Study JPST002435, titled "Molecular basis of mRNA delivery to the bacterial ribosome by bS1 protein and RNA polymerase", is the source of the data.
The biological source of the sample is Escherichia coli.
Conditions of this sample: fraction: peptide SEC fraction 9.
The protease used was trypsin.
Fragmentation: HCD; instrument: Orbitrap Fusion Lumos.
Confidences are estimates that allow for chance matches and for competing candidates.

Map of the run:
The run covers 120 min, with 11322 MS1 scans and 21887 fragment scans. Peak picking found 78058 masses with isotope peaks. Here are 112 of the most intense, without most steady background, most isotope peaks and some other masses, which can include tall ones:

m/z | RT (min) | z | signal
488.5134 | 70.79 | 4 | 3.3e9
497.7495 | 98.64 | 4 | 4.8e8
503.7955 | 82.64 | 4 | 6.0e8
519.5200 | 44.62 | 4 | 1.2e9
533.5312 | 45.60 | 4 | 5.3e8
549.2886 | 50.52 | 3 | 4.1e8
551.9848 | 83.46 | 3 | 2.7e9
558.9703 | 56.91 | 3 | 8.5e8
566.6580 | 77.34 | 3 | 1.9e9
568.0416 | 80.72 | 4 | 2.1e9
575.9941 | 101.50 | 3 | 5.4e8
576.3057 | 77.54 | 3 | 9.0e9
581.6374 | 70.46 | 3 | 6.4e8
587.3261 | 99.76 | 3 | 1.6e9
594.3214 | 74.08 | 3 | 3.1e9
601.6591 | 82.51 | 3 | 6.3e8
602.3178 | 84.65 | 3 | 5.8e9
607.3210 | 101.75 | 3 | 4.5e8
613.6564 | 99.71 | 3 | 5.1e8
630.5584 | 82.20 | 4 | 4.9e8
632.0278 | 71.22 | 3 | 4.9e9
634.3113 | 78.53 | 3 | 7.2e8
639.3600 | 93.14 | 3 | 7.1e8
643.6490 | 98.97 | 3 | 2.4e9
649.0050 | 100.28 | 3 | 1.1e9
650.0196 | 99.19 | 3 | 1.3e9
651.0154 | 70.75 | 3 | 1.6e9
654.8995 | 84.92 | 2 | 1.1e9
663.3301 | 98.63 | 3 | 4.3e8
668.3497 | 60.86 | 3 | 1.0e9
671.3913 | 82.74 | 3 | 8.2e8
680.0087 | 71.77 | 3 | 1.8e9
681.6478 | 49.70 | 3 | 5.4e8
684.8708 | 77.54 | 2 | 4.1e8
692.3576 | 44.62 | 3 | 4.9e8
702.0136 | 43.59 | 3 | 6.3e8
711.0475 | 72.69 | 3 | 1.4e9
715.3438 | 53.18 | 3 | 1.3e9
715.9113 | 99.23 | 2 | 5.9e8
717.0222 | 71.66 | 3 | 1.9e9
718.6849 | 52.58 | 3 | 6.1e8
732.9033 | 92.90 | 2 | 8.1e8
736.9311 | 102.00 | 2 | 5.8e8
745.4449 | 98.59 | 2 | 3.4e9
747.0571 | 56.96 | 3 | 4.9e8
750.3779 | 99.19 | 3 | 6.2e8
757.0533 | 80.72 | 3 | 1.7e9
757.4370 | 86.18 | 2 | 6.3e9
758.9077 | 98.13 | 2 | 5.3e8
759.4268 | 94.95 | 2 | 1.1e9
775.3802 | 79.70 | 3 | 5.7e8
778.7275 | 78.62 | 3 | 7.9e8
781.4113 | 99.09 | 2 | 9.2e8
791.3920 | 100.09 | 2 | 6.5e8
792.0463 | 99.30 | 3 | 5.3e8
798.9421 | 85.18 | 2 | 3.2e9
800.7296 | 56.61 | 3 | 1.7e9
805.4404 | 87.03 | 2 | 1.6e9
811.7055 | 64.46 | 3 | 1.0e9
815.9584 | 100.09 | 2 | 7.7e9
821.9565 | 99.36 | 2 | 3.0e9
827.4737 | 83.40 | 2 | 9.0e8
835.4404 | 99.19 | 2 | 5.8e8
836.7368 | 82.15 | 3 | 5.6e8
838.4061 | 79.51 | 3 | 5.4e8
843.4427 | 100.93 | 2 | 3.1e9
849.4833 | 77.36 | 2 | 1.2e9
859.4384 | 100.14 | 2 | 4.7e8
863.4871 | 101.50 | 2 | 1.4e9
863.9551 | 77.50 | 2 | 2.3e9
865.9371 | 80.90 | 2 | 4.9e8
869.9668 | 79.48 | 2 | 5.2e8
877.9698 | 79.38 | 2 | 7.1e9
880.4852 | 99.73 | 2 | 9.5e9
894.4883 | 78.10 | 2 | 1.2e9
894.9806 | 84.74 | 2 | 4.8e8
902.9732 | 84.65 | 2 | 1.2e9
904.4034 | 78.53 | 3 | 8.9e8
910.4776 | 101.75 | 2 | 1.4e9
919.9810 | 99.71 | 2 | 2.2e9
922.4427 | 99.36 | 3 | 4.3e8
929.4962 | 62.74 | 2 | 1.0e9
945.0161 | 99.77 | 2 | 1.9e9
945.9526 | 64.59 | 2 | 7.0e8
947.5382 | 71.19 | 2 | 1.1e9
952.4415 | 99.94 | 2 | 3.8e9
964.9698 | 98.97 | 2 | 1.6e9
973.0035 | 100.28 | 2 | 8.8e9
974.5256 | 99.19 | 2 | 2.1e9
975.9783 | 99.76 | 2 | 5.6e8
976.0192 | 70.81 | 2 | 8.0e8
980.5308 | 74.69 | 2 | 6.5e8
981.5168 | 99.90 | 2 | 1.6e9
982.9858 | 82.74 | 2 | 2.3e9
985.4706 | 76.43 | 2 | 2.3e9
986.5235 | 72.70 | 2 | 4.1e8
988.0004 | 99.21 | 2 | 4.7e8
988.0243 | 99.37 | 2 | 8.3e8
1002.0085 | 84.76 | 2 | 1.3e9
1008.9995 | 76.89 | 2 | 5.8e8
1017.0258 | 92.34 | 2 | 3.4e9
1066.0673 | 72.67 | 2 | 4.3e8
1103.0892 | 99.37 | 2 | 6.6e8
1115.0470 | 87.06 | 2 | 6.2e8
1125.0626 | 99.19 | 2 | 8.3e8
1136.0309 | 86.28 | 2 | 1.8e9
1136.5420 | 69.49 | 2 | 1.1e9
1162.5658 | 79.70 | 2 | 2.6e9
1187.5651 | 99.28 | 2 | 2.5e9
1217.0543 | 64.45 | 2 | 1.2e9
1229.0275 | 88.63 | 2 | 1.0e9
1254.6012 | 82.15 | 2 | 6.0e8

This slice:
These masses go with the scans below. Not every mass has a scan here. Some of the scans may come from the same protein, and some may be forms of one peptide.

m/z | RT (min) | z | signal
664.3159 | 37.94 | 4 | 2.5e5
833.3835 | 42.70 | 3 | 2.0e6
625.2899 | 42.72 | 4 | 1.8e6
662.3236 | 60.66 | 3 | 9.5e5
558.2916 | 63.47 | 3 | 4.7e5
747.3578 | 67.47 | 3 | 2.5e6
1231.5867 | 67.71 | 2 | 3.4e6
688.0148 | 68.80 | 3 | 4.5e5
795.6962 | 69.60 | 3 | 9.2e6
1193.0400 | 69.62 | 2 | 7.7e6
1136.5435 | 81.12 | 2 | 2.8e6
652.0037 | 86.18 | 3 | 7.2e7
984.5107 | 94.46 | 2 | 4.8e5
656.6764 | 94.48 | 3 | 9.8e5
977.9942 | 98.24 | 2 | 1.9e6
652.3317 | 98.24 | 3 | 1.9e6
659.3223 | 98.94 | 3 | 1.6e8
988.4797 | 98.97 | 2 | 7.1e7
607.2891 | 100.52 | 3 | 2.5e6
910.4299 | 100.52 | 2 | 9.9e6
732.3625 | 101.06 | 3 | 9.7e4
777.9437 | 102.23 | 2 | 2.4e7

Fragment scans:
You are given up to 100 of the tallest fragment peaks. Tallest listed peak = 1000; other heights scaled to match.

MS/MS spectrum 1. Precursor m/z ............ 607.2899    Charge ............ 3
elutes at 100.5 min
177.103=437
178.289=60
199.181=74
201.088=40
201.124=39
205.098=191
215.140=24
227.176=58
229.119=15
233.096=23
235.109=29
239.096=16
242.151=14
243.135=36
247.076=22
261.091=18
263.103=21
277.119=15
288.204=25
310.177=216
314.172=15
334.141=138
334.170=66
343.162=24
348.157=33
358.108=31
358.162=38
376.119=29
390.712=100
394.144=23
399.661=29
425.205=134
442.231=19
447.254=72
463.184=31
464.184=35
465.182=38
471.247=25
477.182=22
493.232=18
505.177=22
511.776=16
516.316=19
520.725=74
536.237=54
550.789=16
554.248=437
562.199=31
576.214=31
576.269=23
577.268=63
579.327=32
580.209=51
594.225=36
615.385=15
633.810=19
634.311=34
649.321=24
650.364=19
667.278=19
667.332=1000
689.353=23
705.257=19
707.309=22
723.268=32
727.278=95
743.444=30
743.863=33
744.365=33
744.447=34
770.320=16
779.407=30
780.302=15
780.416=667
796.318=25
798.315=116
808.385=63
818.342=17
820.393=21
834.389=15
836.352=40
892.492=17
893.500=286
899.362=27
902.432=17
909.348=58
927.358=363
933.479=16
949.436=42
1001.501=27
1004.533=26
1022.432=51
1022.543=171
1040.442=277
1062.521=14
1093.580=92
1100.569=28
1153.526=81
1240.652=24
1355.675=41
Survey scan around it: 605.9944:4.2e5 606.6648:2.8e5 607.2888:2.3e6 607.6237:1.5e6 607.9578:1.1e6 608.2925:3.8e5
Best hit: GFEMDFAELLLEDYK
Confidence in the match: high, 99%
Protein: Glutamate decarboxylase alpha (gadA, P58228) (or a close relative)
Annotation:
a2: 177.103
LL-CO internal: 199.181
AE internal: 201.088
b2: 205.098
EL-CO internal: 215.140
LL internal: 227.176
EM-CO internal: 233.096
DF-CO internal: 235.109
EL internal: 243.135
MD internal: 247.076
EM internal: 261.091
DF internal: 263.103
FE internal: 277.119
y2: 310.177
AEL internal: 314.172
b3: 334.141
y5^2+: 334.170
FAE internal: 348.157
EMD-H2O internal: 358.108
LED internal: 358.162
EMD internal: 376.119
y6^2+: 390.712
MDF internal: 394.144
y3: 425.205
y7^2+: 447.254
DFAE internal: 463.184
b4: 465.182
LLED internal: 471.247
y8^2+: 511.776
y4-H2O: 536.237
y4: 554.248
b5-H2O: 562.199
b5: 580.209
y5-H2O: 649.321
y5: 667.332
b6: 727.278
y12^2+: 743.863
y12^2+ isotope: 744.365
a7: 770.320
b7-H2O: 780.302
y6: 780.416
b7: 798.315
y13^2+: 808.385
y7: 893.500
a8: 899.362
b8-H2O: 909.348
b8: 927.358
y8-H2O: 1004.533
b9-H2O: 1022.432
y8: 1022.543
b9: 1040.442
y9: 1093.580
b10: 1153.526
y10: 1240.652
y11: 1355.675
Probably mixed in: DLSEELQILEAGLFSR (3+), giving b2 229.119, y5 579.327, y6 650.364, y7 779.407, y8 892.492

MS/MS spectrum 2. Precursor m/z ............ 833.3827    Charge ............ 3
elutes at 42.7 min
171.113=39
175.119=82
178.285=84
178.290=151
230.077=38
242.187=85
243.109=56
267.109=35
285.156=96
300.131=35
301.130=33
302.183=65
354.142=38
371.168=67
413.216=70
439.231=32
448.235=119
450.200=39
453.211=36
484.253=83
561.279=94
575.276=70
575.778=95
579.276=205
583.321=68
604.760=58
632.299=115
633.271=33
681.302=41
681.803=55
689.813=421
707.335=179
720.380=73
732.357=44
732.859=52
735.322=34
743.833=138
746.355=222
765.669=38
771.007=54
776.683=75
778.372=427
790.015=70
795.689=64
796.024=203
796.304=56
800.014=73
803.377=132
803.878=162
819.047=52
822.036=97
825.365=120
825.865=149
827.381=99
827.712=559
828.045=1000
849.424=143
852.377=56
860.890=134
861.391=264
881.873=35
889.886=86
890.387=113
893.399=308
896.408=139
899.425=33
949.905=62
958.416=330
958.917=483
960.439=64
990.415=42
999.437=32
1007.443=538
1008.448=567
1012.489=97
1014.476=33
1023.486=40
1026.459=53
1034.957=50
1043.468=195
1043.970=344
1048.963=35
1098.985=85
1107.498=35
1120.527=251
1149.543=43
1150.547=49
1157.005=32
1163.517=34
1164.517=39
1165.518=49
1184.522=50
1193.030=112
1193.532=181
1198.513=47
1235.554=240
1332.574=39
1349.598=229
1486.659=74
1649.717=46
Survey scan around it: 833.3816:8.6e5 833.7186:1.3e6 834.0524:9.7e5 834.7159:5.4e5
Best hit: IGNQAVHEYHNDLNDAQMC[+57.0215]LR
Confidence in the match: high, 99%
Protein: Type I restriction enzyme EcoKI endonuclease subunit (hsdR, P08956)
Annotation:
b2: 171.113
y1: 175.119
ND internal: 230.077
NQ internal: 243.109
HE internal: 267.109
b3: 285.156
GNQ internal: 300.131
YH internal: 301.130
GNQA internal: 371.168
b4: 413.216
y3: 448.235
b5: 484.253
b10^2+: 575.276
b10^2+ isotope: 575.778
y4: 579.276
b6: 583.321
b11^2+: 632.299
b12-NH3^2+: 681.302
b12-NH3^2+ isotope: 681.803
b12^2+: 689.813
y5: 707.335
b7: 720.380
y12-NH3^2+: 735.322
y12^2+: 743.833
b13^2+: 746.355
y19^3+: 776.683
y6: 778.372
y20^3+: 795.689
b14^2+: 803.377
b14^2+ isotope: 803.878
y13^2+: 825.365
y13^2+ isotope: 825.865
precursor-H2O^3+: 827.381
precursor-NH3^3+: 827.712
precursor-NH3^3+ isotope: 828.045
b8: 849.424
b15-NH3^2+: 852.377
b15^2+: 860.890
b15^2+ isotope: 861.391
y14^2+: 889.886
y14^2+ isotope: 890.387
y7: 893.399
b16^2+: 896.408
y15-NH3^2+: 949.905
y15^2+: 958.416
y15^2+ isotope: 958.917
b17^2+: 960.439
y8-NH3: 990.415
y16-NH3^2+: 999.437
y8: 1007.443
y8 isotope: 1008.448
b9: 1012.489
y17-NH3^2+: 1034.957
y17^2+: 1043.468
y17^2+ isotope: 1043.970
y18-NH3^2+: 1098.985
y18^2+: 1107.498
y9: 1120.527
b10: 1149.543
b10 isotope: 1150.547
y19^2+: 1164.517
y20-NH3^2+: 1184.522
y20^2+: 1193.030
y20^2+ isotope: 1193.532
y10: 1235.554
y11-NH3: 1332.574
y11: 1349.598
y12: 1486.659
y13: 1649.717

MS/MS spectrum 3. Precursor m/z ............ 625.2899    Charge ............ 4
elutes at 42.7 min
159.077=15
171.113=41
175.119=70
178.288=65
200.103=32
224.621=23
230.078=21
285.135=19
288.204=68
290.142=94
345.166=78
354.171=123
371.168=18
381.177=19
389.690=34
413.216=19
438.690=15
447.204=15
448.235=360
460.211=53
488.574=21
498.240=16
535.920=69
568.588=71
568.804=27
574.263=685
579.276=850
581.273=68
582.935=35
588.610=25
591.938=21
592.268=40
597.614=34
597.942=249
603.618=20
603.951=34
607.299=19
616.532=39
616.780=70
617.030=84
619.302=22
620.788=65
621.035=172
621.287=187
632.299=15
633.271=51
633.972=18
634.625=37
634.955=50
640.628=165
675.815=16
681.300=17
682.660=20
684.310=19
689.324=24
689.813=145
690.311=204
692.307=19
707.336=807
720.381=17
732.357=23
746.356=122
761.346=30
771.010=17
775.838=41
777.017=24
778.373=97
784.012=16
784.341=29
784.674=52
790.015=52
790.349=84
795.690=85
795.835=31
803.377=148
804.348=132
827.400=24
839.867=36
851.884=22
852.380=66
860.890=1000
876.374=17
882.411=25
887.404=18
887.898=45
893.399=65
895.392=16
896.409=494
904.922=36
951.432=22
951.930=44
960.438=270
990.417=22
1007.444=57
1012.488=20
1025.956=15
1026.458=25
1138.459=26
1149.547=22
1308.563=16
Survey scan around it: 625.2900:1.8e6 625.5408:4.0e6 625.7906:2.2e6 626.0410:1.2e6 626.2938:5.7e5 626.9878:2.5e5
Same neutral mass as scan 2, at another charge and at about the same time. Recurring here: scan 2's y1, y3, y4, y5, y6, y7, y8 and y20^3+.
Best hit: IGNQAVHEYHNDLNDAQMC[+57.0215]LR
Confidence in the match: high, 99%
Protein: Type I restriction enzyme EcoKI endonuclease subunit (hsdR, P08956)
Annotation:
b2: 171.113
y1: 175.119
QA internal: 200.103
y3^2+: 224.621
ND internal: 230.078
y2: 288.204
y4^2+: 290.142
y5^2+: 354.171
GNQA internal: 371.168
y6-NH3^2+: 381.177
y6^2+: 389.690
b4: 413.216
y7-NH3^2+: 438.690
y7^2+: 447.204
y3: 448.235
b12^3+: 460.211
b9-NH3^2+: 498.240
b14^3+: 535.920
b15^3+: 574.263
y4: 579.276
b16^3+: 597.942
precursor-H2O^4+: 620.788
precursor-NH3^4+: 621.035
precursor-NH3^4+ isotope: 621.287
b11^2+: 632.299
b17^3+: 640.628
b12-NH3^2+: 681.300
b18^3+: 684.310
b12^2+: 689.813
y5-NH3: 690.311
y5: 707.336
b7: 720.381
b13^2+: 746.356
y6-NH3: 761.346
y6: 778.373
y20^3+: 795.690
b14^2+: 803.377
b15-H2O^2+: 851.884
b15-NH3^2+: 852.380
b15^2+: 860.890
y7-NH3: 876.374
b16-H2O^2+: 887.404
b16-NH3^2+: 887.898
y7: 893.399
b16^2+: 896.409
b17-H2O^2+: 951.432
b17-NH3^2+: 951.930
b17^2+: 960.438
y8-NH3: 990.417
y8: 1007.444
b9: 1012.488
b18^2+: 1025.956
b18^2+ isotope: 1026.458
b10: 1149.547

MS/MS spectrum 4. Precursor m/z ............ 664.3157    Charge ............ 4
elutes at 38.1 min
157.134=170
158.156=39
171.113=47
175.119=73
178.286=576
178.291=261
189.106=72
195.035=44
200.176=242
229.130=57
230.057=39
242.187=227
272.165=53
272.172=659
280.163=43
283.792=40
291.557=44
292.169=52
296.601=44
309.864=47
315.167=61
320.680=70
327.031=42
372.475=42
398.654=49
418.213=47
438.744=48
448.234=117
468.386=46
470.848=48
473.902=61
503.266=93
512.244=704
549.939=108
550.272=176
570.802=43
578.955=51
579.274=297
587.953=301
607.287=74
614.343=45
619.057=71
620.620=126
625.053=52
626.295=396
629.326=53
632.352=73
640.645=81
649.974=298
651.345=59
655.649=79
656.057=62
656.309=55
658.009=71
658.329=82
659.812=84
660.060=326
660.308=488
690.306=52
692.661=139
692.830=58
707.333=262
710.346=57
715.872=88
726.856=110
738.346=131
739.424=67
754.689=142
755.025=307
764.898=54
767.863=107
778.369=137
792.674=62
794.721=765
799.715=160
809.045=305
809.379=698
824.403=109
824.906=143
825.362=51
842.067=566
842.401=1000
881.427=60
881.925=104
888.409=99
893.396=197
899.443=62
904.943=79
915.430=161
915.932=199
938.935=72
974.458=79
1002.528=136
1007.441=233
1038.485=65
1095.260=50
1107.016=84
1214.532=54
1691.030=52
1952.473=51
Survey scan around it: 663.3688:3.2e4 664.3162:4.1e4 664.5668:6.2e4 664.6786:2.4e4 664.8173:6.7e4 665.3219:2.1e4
Against scan 3, this peptide measures about 156.10 Da heavier. Recurring here: scan 3's y1, y3, y4, y5, y6, y7 and y8. Shifted by that mass, divided by the ion's charge: that scan's b11^2+ to 710.346 (b12^2+ here), b12^2+ to 767.863 (b13^2+ here), b12^3+ to 512.244 (b13^3+ here), b13^2+ to 824.403 (b14^2+ here), b14^2+ to 881.427 (b15^2+ here).
Best hit: RIGNQAVHEYHNDLNDAQMC[+57.0215]LR
Confidence in the match: high, 99%
Protein: Type I restriction enzyme EcoKI endonuclease subunit (hsdR, P08956)
Annotation:
y1: 175.119
b6^2+: 320.680
b8^2+: 438.744
y3: 448.234
b12^3+: 473.902
b9^2+: 503.266
b13^3+: 512.244
b14^3+: 549.939
b14^3+ isotope: 550.272
y4: 579.274
b15^3+: 587.953
b16^3+: 626.295
b17^3+: 649.974
precursor-H2O^4+: 659.812
precursor-NH3^4+: 660.060
precursor-NH3^4+ isotope: 660.308
y5-NH3: 690.306
b18^3+: 692.661
y5: 707.333
b12^2+: 710.346
b7: 739.424
b13^2+: 767.863
y6: 778.369
b14^2+: 824.403
b14^2+ isotope: 824.906
y13^2+: 825.362
b15^2+: 881.427
b15^2+ isotope: 881.925
y7: 893.396
b16^2+: 938.935
b17^2+: 974.458
y8: 1007.441
b18^2+: 1038.485

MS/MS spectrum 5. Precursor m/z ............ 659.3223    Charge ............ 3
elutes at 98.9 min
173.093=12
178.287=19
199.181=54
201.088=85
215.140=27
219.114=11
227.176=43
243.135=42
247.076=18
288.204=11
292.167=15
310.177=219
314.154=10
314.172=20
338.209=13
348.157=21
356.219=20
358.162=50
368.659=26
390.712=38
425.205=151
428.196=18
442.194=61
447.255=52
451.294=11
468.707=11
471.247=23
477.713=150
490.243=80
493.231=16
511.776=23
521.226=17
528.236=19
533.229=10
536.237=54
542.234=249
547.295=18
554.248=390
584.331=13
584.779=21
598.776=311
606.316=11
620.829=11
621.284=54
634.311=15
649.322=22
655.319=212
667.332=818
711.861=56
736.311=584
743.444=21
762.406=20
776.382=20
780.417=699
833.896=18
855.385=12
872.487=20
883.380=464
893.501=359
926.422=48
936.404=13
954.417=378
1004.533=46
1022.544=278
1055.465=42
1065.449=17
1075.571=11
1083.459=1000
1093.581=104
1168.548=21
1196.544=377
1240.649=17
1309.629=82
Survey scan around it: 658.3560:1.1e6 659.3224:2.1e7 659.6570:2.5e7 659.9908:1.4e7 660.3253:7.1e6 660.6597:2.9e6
Compared with scan 1, the neutral mass is about 156.10 Da heavier. Recurring here: that scan's y6, y6^2+, y7, y7^2+, y8, y8^2+, y9 and y10. Moved by the same mass: scan 1's b3 to 490.243 (b4 here), b4 to 621.284 (b5 here), b5 to 736.311 (b6 here), b6 to 883.380 (b7 here), b7 to 954.417 (b8 here).
Best hit: RGFEMDFAELLLEDYK
Confidence in the match: high, 99%
Protein: Glutamate decarboxylase alpha (gadA, P58228) (or a close relative)
Annotation:
AE-CO internal: 173.093
LL-CO internal: 199.181
AE internal: 201.088
EL-CO internal: 215.140
FA internal: 219.114
LL internal: 227.176
EL internal: 243.135
MD internal: 247.076
y2-H2O: 292.167
y2: 310.177
AEL internal: 314.172
ELL-H2O internal: 338.209
FAE internal: 348.157
ELL internal: 356.219
LED internal: 358.162
b6^2+: 368.659
y6^2+: 390.712
y3: 425.205
b7^2+: 442.194
y7^2+: 447.255
b8-H2O^2+: 468.707
LLED internal: 471.247
b8^2+: 477.713
b4: 490.243
y8^2+: 511.776
LEDY internal: 521.226
b9-H2O^2+: 533.229
y4-H2O: 536.237
b9^2+: 542.234
y9^2+: 547.295
y4: 554.248
b10^2+: 598.776
y10^2+: 620.829
b5: 621.284
y5-H2O: 649.322
b11^2+: 655.319
y5: 667.332
b12^2+: 711.861
b6: 736.311
y6-H2O: 762.406
b13^2+: 776.382
y6: 780.417
b14^2+: 833.896
a7: 855.385
b7: 883.380
y7: 893.501
a8: 926.422
b8-H2O: 936.404
b8: 954.417
y8-H2O: 1004.533
y8: 1022.544
a9: 1055.465
b9-H2O: 1065.449
y9-H2O: 1075.571
b9: 1083.459
y9: 1093.581
a10: 1168.548
b10: 1196.544
y10: 1240.649
b11: 1309.629

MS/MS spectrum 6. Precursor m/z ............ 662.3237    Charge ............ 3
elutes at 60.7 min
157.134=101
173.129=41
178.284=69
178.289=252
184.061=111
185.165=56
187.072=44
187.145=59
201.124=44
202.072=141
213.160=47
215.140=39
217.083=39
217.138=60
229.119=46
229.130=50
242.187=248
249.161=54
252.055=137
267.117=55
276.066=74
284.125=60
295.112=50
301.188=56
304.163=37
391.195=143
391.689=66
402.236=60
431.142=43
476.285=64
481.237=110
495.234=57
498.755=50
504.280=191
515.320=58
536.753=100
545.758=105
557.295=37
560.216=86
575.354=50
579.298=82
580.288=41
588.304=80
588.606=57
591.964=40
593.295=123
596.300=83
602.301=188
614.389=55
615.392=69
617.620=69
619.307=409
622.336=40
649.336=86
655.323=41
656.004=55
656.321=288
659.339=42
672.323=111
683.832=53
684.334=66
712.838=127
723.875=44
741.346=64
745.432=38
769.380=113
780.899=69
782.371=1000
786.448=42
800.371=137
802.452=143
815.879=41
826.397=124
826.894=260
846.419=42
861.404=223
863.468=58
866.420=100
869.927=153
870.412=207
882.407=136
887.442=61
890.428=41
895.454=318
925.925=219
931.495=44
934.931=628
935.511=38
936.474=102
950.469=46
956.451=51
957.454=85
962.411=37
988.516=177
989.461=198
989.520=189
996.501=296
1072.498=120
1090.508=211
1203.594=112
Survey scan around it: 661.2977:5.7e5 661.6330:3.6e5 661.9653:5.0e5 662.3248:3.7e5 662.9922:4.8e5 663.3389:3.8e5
Best hit: LKEGEDPGYTLYDLSER
Confidence in the match: high, 99%
Protein: Glutamate decarboxylase alpha (gadA, P58228)
Annotation:
LS-CO internal: 173.129
EG internal: 187.072
TL-CO internal: 187.145
LS internal: 201.124
TL internal: 215.140
SE internal: 217.083
DL internal: 229.119
b2: 242.187
y2: 304.163
y3: 391.195
y6^2+: 391.689
EGED internal: 431.142
b9^2+: 495.234
y8^2+: 498.755
y4: 504.280
b10-H2O^2+: 536.753
b10^2+: 545.758
b5: 557.295
y9^2+: 580.288
b11-H2O^2+: 593.295
b11^2+: 602.301
y5: 619.307
precursor-H2O^3+: 656.321
b6: 672.323
b12^2+: 683.832
b12^2+ isotope: 684.334
b13^2+: 741.346
b7: 769.380
y6: 782.371
b8: 826.397
y7: 895.454
b9: 989.461
y8: 996.501
b10-H2O: 1072.498
b10: 1090.508
b11: 1203.594

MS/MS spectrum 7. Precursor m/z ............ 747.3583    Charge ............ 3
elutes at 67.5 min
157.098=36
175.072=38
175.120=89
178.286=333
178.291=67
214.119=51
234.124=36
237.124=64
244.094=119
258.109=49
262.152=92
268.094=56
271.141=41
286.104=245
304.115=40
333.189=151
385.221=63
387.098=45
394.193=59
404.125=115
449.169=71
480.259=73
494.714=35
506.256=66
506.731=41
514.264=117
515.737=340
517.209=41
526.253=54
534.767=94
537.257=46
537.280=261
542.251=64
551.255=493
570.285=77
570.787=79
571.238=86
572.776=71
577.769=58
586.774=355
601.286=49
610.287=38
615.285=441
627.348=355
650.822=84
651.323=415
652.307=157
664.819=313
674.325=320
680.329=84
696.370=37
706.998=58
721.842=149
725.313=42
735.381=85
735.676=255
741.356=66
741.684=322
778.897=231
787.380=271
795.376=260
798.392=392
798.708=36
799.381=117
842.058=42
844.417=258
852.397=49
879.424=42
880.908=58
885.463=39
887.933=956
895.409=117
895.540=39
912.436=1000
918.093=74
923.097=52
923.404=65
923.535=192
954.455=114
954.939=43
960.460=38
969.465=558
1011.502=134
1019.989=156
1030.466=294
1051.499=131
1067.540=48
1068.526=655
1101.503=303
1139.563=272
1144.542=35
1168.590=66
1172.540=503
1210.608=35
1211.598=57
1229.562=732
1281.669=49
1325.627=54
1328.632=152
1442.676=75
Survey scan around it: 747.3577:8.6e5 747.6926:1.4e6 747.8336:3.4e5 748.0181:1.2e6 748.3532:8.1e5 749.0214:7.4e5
Best hit: RLDELC[+57.0215]QDAAGVNFNGFASR
Confidence in the match: high, 99%
Protein: Type I restriction enzyme EcoKI endonuclease subunit (hsdR, P08956)
Annotation:
GV internal: 157.098
y1: 175.120
VN internal: 214.119
QD internal: 244.094
DAA internal: 258.109
y2: 262.152
GVN internal: 271.141
y3: 333.189
b3: 385.221
b6^2+: 394.193
C[+57.0215]QD internal: 404.125
y4: 480.259
y9^2+: 506.256
b8-H2O^2+: 506.731
b4: 514.264
b8^2+: 515.737
LC[+57.0215]QD internal: 517.209
y10-NH3^2+: 526.253
y10^2+: 534.767
y5: 537.280
b9-H2O^2+: 542.251
b9^2+: 551.255
y11^2+: 570.285
y11^2+ isotope: 570.787
b10-H2O^2+: 577.769
b10^2+: 586.774
b11^2+: 615.285
b5: 627.348
y6: 651.323
b12^2+: 664.819
b13^2+: 721.842
precursor-H2O^3+: 741.356
precursor-NH3^3+: 741.684
b6: 787.380
b14^2+: 795.376
y7: 798.392
b15^2+: 852.397
b16^2+: 880.908
y8-NH3: 895.409
y8: 912.436
y9: 1011.502
b8: 1030.466
y10-NH3: 1051.499
y10: 1068.526
b9: 1101.503
y11: 1139.563
a10: 1144.542
b10: 1172.540
y12: 1210.608
b11: 1229.562
y13: 1325.627
b12: 1328.632
b13: 1442.676

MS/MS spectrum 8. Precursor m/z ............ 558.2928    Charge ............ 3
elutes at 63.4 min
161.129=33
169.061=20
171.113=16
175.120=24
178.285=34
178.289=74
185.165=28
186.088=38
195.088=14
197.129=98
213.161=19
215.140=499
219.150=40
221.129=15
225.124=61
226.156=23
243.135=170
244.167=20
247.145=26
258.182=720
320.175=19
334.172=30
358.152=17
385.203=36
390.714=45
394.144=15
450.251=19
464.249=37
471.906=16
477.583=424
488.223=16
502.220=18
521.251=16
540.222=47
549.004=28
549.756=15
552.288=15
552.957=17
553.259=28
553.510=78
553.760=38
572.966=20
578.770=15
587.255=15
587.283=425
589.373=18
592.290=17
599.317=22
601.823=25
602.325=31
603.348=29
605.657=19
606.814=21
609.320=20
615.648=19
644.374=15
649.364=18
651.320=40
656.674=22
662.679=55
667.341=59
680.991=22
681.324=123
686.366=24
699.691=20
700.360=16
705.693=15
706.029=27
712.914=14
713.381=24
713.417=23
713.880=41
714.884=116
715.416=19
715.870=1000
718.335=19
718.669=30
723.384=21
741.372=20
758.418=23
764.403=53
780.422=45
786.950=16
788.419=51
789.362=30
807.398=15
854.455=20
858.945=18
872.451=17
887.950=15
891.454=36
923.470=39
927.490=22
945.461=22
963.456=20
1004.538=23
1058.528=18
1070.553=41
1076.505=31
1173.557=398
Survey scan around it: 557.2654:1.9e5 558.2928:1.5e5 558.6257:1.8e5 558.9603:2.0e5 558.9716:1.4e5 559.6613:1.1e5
Best hit: no reliable match

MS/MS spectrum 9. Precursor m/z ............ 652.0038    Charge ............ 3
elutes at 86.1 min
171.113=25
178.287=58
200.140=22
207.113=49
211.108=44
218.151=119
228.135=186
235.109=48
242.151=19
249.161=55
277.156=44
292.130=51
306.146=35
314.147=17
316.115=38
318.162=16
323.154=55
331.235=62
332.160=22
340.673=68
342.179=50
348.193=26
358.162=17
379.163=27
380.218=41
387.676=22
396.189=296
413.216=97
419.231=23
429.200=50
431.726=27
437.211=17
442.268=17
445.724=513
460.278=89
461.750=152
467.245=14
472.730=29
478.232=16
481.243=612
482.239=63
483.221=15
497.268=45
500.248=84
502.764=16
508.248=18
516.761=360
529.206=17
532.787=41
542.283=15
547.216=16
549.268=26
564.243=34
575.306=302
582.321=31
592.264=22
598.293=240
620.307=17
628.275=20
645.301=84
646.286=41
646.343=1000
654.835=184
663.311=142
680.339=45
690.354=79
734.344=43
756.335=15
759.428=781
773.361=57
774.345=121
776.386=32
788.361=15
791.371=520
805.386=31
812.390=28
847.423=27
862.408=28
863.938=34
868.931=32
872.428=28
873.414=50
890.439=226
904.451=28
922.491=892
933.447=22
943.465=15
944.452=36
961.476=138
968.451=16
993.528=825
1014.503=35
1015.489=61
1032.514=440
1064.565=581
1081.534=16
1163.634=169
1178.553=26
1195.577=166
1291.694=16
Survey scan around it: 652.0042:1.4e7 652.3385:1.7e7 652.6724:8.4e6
Best hit: VQNASYQVAAYLADEIAK
Confidence in the match: high, 99%
Protein: Glutamate decarboxylase alpha (gadA, P58228) (or a close relative)
Annotation:
VA internal: 171.113
a2: 200.140
AY-CO internal: 207.113
b2-NH3: 211.108
y2: 218.151
b2: 228.135
AY internal: 235.109
VAA internal: 242.151
YL-CO internal: 249.161
YL internal: 277.156
YQ internal: 292.130
AAY internal: 306.146
QNA internal: 314.147
ADE internal: 316.115
y3: 331.235
b3: 342.179
AYL internal: 348.193
DEI internal: 358.162
SYQ internal: 379.163
y7^2+: 380.218
b4-NH3: 396.189
b4: 413.216
AAYL internal: 419.231
LADE internal: 429.200
y4-H2O: 442.268
y4: 460.278
y8^2+: 461.750
SYQV internal: 478.232
b5-H2O: 482.239
b5-NH3: 483.221
y9^2+: 497.268
b5: 500.248
y10^2+: 532.787
y5: 575.306
y11^2+: 582.321
b6-H2O: 645.301
b6-NH3: 646.286
y6: 646.343
b6: 663.311
y7: 759.428
b7-H2O: 773.361
b7-NH3: 774.345
b7: 791.371
y16^2+: 863.938
b8-H2O: 872.428
b8-NH3: 873.414
b8: 890.439
y8: 922.491
b9-H2O: 943.465
b9-NH3: 944.452
b9: 961.476
y9: 993.528
b10-H2O: 1014.503
b10-NH3: 1015.489
b10: 1032.514
y10: 1064.565
y11: 1163.634
b11-NH3: 1178.553
b11: 1195.577
y12: 1291.694

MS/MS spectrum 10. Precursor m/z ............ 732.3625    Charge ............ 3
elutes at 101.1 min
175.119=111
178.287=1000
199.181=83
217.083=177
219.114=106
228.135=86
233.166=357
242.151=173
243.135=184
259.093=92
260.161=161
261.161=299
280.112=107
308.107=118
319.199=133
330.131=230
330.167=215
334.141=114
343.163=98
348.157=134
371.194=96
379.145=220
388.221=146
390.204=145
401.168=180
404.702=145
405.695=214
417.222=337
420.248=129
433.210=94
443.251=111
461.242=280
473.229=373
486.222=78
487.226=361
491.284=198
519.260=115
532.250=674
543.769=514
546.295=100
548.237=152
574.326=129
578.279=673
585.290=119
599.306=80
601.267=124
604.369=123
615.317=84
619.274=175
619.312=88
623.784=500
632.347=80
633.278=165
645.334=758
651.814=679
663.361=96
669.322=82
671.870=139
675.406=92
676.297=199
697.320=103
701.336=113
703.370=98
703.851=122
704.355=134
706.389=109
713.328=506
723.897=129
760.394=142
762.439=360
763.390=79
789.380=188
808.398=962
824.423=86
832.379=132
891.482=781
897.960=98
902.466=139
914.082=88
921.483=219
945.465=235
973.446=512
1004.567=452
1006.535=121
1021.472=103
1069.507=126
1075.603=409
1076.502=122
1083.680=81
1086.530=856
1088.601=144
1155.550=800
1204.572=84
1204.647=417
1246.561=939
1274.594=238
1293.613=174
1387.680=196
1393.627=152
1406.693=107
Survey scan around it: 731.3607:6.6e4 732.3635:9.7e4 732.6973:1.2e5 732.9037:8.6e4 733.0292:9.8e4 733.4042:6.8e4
Best hit: DDVAFQIINDE[+14.0157]LYLDGNAR
Confidence in the match: low, 60%
Other candidates: DDVAFQIIND[+14.0157]ELYLDGNAR (very low, 25%)
The site of the modification is ambiguous.
Protein: Glutamate decarboxylase alpha (gadA, P58228) (or a close relative)
Annotation under the best match:
y1: 175.119
b3: 330.131
IND internal: 343.163
b4: 401.168
y7^2+: 404.702
y4: 417.222
DVAF internal: 433.210
y8^2+: 461.242
INDE[+14.0157] internal: 486.222
y5: 532.250
b5: 548.237
y6: 645.334
b6: 676.297
y12^2+: 703.851
y12^2+ isotope: 704.355
y13^2+: 760.394
b7: 789.380
y7: 808.398
y14^2+: 824.423
y15^2+: 897.960
b8: 902.466
y8: 921.483
b11: 1274.594
y11: 1293.613
b12: 1387.680
y12: 1406.693

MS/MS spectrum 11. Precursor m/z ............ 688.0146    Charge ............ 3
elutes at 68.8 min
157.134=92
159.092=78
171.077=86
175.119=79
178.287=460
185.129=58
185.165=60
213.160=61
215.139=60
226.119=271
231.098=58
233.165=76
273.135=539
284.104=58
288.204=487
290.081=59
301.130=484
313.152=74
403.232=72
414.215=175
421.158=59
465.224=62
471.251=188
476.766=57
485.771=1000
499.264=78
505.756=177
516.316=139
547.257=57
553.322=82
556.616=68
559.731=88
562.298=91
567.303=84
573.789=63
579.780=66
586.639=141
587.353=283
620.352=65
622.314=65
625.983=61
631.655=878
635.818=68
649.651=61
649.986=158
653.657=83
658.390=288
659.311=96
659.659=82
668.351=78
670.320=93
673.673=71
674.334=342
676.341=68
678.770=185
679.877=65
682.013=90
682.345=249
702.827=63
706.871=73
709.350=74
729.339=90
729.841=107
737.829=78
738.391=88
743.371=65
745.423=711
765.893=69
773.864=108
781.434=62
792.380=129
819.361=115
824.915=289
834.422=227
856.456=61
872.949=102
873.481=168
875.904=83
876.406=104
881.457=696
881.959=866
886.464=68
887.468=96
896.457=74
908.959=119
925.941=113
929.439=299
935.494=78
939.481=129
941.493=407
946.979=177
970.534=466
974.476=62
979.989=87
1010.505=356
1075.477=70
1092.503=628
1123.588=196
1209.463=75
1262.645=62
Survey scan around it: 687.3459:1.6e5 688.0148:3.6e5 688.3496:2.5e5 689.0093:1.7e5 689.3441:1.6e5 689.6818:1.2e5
Best hit: NWIDKE[+14.0157]EYPQSAAIDLR
Confidence in the match: low, 45%
Other candidates: NWID[+14.0157]KEEYPQSAAIDLR (very low, 20%); NWIDKEE[+14.0157]YPQSAAIDLR (very low, 10%); NWIDK[+14.0157]EEYPQSAAIDLR (very low, 10%)
The site of the modification is ambiguous.
Protein: Glutamate decarboxylase alpha (gadA, P58228) (or a close relative)
Annotation under the best match:
AI-CO internal: 157.134
immonium W: 159.092
y1: 175.119
AI internal: 185.129
PQ internal: 226.119
a2: 273.135
b2-NH3: 284.104
y2: 288.204
b2: 301.130
PQS internal: 313.152
y3: 403.232
b3: 414.215
b7^2+: 465.224
y9-H2O^2+: 476.766
y9^2+: 485.771
y4: 516.316
y10^2+: 567.303
y5: 587.353
y6: 658.390
b10^2+: 659.311
precursor-H2O^3+: 682.013
precursor-NH3^3+: 682.345
b11^2+: 702.827
b12-H2O^2+: 729.339
b12-H2O^2+ isotope: 729.841
y7: 745.423
b13^2+: 773.864
y14^2+: 824.915
y8-NH3: 856.456
y15-NH3^2+: 872.949
y8: 873.481
y15^2+: 881.457
y15^2+ isotope: 881.959
b7: 929.439
y9: 970.534
b8-NH3: 1075.477
b8: 1092.503
y11: 1262.645

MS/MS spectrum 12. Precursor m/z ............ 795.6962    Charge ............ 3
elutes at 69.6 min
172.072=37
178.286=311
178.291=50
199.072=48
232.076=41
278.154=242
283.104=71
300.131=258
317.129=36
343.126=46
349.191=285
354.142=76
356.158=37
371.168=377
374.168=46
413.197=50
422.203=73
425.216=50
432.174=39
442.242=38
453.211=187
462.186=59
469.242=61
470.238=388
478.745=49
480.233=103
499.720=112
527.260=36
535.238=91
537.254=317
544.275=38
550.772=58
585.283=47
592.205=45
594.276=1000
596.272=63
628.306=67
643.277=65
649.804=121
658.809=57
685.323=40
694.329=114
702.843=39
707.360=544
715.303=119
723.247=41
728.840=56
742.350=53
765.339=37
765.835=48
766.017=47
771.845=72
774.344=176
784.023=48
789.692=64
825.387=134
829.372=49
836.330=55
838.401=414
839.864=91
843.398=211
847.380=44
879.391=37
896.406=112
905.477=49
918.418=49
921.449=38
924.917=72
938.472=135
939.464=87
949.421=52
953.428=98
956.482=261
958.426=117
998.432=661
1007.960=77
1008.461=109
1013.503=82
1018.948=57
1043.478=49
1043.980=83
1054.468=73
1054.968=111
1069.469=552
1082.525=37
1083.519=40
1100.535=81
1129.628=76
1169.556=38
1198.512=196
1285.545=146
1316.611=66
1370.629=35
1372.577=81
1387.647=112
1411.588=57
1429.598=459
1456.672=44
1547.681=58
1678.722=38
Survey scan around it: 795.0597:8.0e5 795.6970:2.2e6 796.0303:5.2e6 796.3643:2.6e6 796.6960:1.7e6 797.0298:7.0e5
Best hit: NGQAVGTNTIGSSEAC[+57.0215]MLGGMAMK
Confidence in the match: high, 99%
Protein: Glutamate decarboxylase alpha (gadA, P58228) (or a close relative)
Annotation:
b2: 172.072
AC[+57.0215] internal: 232.076
y2: 278.154
b3-NH3: 283.104
b3: 300.131
GGMA internal: 317.129
y3: 349.191
b4-NH3: 354.142
b4: 371.168
GTNT internal: 374.168
a5: 442.242
b5-NH3: 453.211
C[+57.0215]MLG internal: 462.186
b5: 470.238
y4: 480.233
y9^2+: 499.720
b6: 527.260
y10^2+: 535.238
y5: 537.254
y6: 594.276
b7: 628.306
y12^2+: 643.277
y7: 707.360
y14^2+: 715.303
b8: 742.350
y15^2+: 771.845
precursor-H2O^3+: 789.692
b9-H2O: 825.387
y8: 838.401
b9: 843.398
y17^2+: 879.391
b10-H2O: 938.472
b10-NH3: 939.464
y19-H2O^2+: 949.421
b10: 956.482
y19^2+: 958.426
y9: 998.432
y20^2+: 1007.960
y20^2+ isotope: 1008.461
b11: 1013.503
y21^2+: 1043.478
y21^2+ isotope: 1043.980
y10: 1069.469
b12-H2O: 1082.525
b12-NH3: 1083.519
b12: 1100.535
b13-H2O: 1169.556
y11: 1198.512
y12: 1285.545
b14: 1316.611
b15-NH3: 1370.629
y13: 1372.577
b15: 1387.647
y14-H2O: 1411.588
y14: 1429.598
b16: 1547.681
b17: 1678.722

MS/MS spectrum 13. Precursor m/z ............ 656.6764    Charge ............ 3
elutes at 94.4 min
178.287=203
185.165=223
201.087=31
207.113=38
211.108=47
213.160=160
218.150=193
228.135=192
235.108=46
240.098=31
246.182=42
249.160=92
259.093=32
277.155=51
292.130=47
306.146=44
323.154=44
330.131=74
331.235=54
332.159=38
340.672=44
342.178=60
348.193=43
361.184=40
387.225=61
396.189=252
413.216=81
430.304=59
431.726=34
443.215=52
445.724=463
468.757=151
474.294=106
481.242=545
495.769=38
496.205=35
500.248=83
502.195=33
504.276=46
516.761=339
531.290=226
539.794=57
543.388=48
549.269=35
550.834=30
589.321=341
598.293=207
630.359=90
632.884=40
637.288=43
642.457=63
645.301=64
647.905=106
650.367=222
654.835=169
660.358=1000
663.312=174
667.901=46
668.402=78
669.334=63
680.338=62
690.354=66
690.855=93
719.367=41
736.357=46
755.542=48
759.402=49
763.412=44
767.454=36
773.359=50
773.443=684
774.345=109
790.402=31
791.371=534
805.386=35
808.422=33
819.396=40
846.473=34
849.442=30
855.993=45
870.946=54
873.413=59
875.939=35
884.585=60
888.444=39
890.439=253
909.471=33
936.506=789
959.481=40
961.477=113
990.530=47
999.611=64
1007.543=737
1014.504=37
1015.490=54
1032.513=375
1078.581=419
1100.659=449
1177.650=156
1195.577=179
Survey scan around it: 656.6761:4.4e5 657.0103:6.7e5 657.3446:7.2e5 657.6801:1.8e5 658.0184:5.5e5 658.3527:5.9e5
Compared with scan 9, this peptide measures about 14.02 Da heavier. Recurring here: that scan's b6, b7, b8, b9, b10, b11, y2 and y3. Shifted by that mass, divided by the ion's charge: that scan's y4 to 474.294, y5 to 589.321, y6 to 660.358, y7 to 773.443, y7^2+ to 387.225.
Best hit: VQNASYQVAAYLADE[+14.0157]IAK
Confidence in the match: fairly high, 85%
Protein: Glutamate decarboxylase alpha (gadA, P58228) (or a close relative)
Annotation:
AY-CO internal: 207.113
b2-NH3: 211.108
y2: 218.150
b2: 228.135
AY internal: 235.108
YL-CO internal: 249.160
DE[+14.0157] internal: 259.093
YL internal: 277.155
YQ internal: 292.130
AAY internal: 306.146
ADE[+14.0157] internal: 330.131
y3: 331.235
b3: 342.178
AYL internal: 348.193
y7^2+: 387.225
b4-NH3: 396.189
b4: 413.216
LADE[+14.0157] internal: 443.215
y8^2+: 468.757
y4: 474.294
b5: 500.248
y9^2+: 504.276
y10^2+: 539.794
y5: 589.321
b6-H2O: 645.301
y6: 660.358
b6: 663.312
b7-H2O: 773.359
y7: 773.443
b7-NH3: 774.345
b7: 791.371
y16^2+: 870.946
b8-NH3: 873.413
b8: 890.439
y8: 936.506
b9: 961.477
y9: 1007.543
b10-H2O: 1014.504
b10-NH3: 1015.490
b10: 1032.513
y10: 1078.581
y11: 1177.650
b11: 1195.577

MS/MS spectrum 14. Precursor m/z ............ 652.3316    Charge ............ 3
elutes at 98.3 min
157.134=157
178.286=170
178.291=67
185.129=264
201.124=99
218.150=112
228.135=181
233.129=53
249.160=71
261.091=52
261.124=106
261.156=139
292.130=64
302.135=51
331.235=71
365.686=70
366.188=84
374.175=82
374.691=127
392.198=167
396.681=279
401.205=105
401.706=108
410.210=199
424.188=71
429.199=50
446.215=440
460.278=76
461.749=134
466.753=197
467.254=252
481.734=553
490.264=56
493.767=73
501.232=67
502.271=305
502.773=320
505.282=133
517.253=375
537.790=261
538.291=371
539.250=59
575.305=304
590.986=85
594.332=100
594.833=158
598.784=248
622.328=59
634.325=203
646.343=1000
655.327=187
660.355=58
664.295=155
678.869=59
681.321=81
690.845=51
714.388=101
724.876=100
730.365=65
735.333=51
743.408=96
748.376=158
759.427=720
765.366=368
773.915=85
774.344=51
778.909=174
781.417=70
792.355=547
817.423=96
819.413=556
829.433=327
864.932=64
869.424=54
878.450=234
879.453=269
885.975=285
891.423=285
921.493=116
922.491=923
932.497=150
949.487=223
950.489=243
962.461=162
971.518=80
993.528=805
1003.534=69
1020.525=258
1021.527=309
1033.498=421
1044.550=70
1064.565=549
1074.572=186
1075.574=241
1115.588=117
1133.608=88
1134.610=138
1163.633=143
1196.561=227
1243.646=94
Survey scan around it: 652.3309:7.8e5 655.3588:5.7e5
Compared with scan 9, the neutral mass is about 0.98 Da heavier. The peaks in common include scan 9's y5, y6, y7, y8, y8^2+, y9, y10 and y11. Shifted by that mass: that scan's b5 to 501.232, b6 to 664.295, b7 to 792.355, b8 to 891.423, b9 to 962.461.
Best hit: VQN[+0.9840]ASYQVAAYLADEIAK
Confidence in the match: fairly high, 95%
Protein: Glutamate decarboxylase alpha (gadA, P58228) (or a close relative)
Annotation:
y2-NH3: 201.124
y2: 218.150
b2: 228.135
y3: 331.235
LADE internal: 429.199
y4: 460.278
y8^2+: 461.749
b5: 501.232
y5: 575.305
y6: 646.343
b6: 664.295
y7: 759.427
b7-H2O: 774.344
b7: 792.355
b8: 891.423
y8: 922.491
b9: 962.461
y9: 993.528
b10: 1033.498
y10: 1064.565
y11: 1163.633
b11: 1196.561

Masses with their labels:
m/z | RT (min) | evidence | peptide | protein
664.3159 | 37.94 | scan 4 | RIGNQAVHEYHNDLNDAQMC[+57.0215]LR | hsdR
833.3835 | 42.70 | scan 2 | IGNQAVHEYHNDLNDAQMC[+57.0215]LR | hsdR
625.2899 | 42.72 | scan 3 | IGNQAVHEYHNDLNDAQMC[+57.0215]LR | hsdR
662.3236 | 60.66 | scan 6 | LKEGEDPGYTLYDLSER | gadA
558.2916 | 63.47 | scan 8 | not assigned | -
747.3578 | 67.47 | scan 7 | RLDELC[+57.0215]QDAAGVNFNGFASR | hsdR
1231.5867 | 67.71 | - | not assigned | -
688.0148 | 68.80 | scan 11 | NWIDKE[+14.0157]EYPQSAAIDLR (site uncertain) | gadA (or a close relative)
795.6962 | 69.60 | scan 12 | NGQAVGTNTIGSSEAC[+57.0215]MLGGMAMK | gadA (or a close relative)
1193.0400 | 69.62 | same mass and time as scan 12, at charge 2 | NGQAVGTNTIGSSEAC[+57.0215]MLGGMAMK | gadA (or a close relative)
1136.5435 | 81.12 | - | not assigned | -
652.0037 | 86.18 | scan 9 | VQNASYQVAAYLADEIAK | gadA (or a close relative)
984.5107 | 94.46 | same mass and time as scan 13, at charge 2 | VQNASYQVAAYLADE[+14.0157]IAK | gadA (or a close relative)
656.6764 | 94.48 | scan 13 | VQNASYQVAAYLADE[+14.0157]IAK | gadA (or a close relative)
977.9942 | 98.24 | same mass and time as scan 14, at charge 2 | VQN[+0.9840]ASYQVAAYLADEIAK | gadA (or a close relative)
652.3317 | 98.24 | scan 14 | VQN[+0.9840]ASYQVAAYLADEIAK | gadA (or a close relative)
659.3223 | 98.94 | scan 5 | RGFEMDFAELLLEDYK | gadA (or a close relative)
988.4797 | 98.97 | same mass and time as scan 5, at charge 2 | RGFEMDFAELLLEDYK | gadA (or a close relative)
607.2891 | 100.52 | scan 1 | GFEMDFAELLLEDYK | gadA (or a close relative)
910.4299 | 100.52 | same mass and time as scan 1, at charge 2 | GFEMDFAELLLEDYK | gadA (or a close relative)
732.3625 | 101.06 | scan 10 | DDVAFQIINDE[+14.0157]LYLDGNAR (site uncertain) | gadA (or a close relative)
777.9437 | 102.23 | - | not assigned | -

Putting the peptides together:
- Scans 1, 5, 6, 9, 10, 11, 12, 13 and 14: 7 peptides of Glutamate decarboxylase alpha (gadA, P58228). These scans cover residues 39-57, 83-99, 115-138, 342-359, 382-398 and 427-442 of its 466 residues. 6 of the peptides could also come from a close relative.
- Scans 2, 3, 4 and 7: 3 peptides of Type I restriction enzyme EcoKI endonuclease subunit (hsdR, P08956). These scans cover residues 88-109 and 926-945 of its 1170 residues.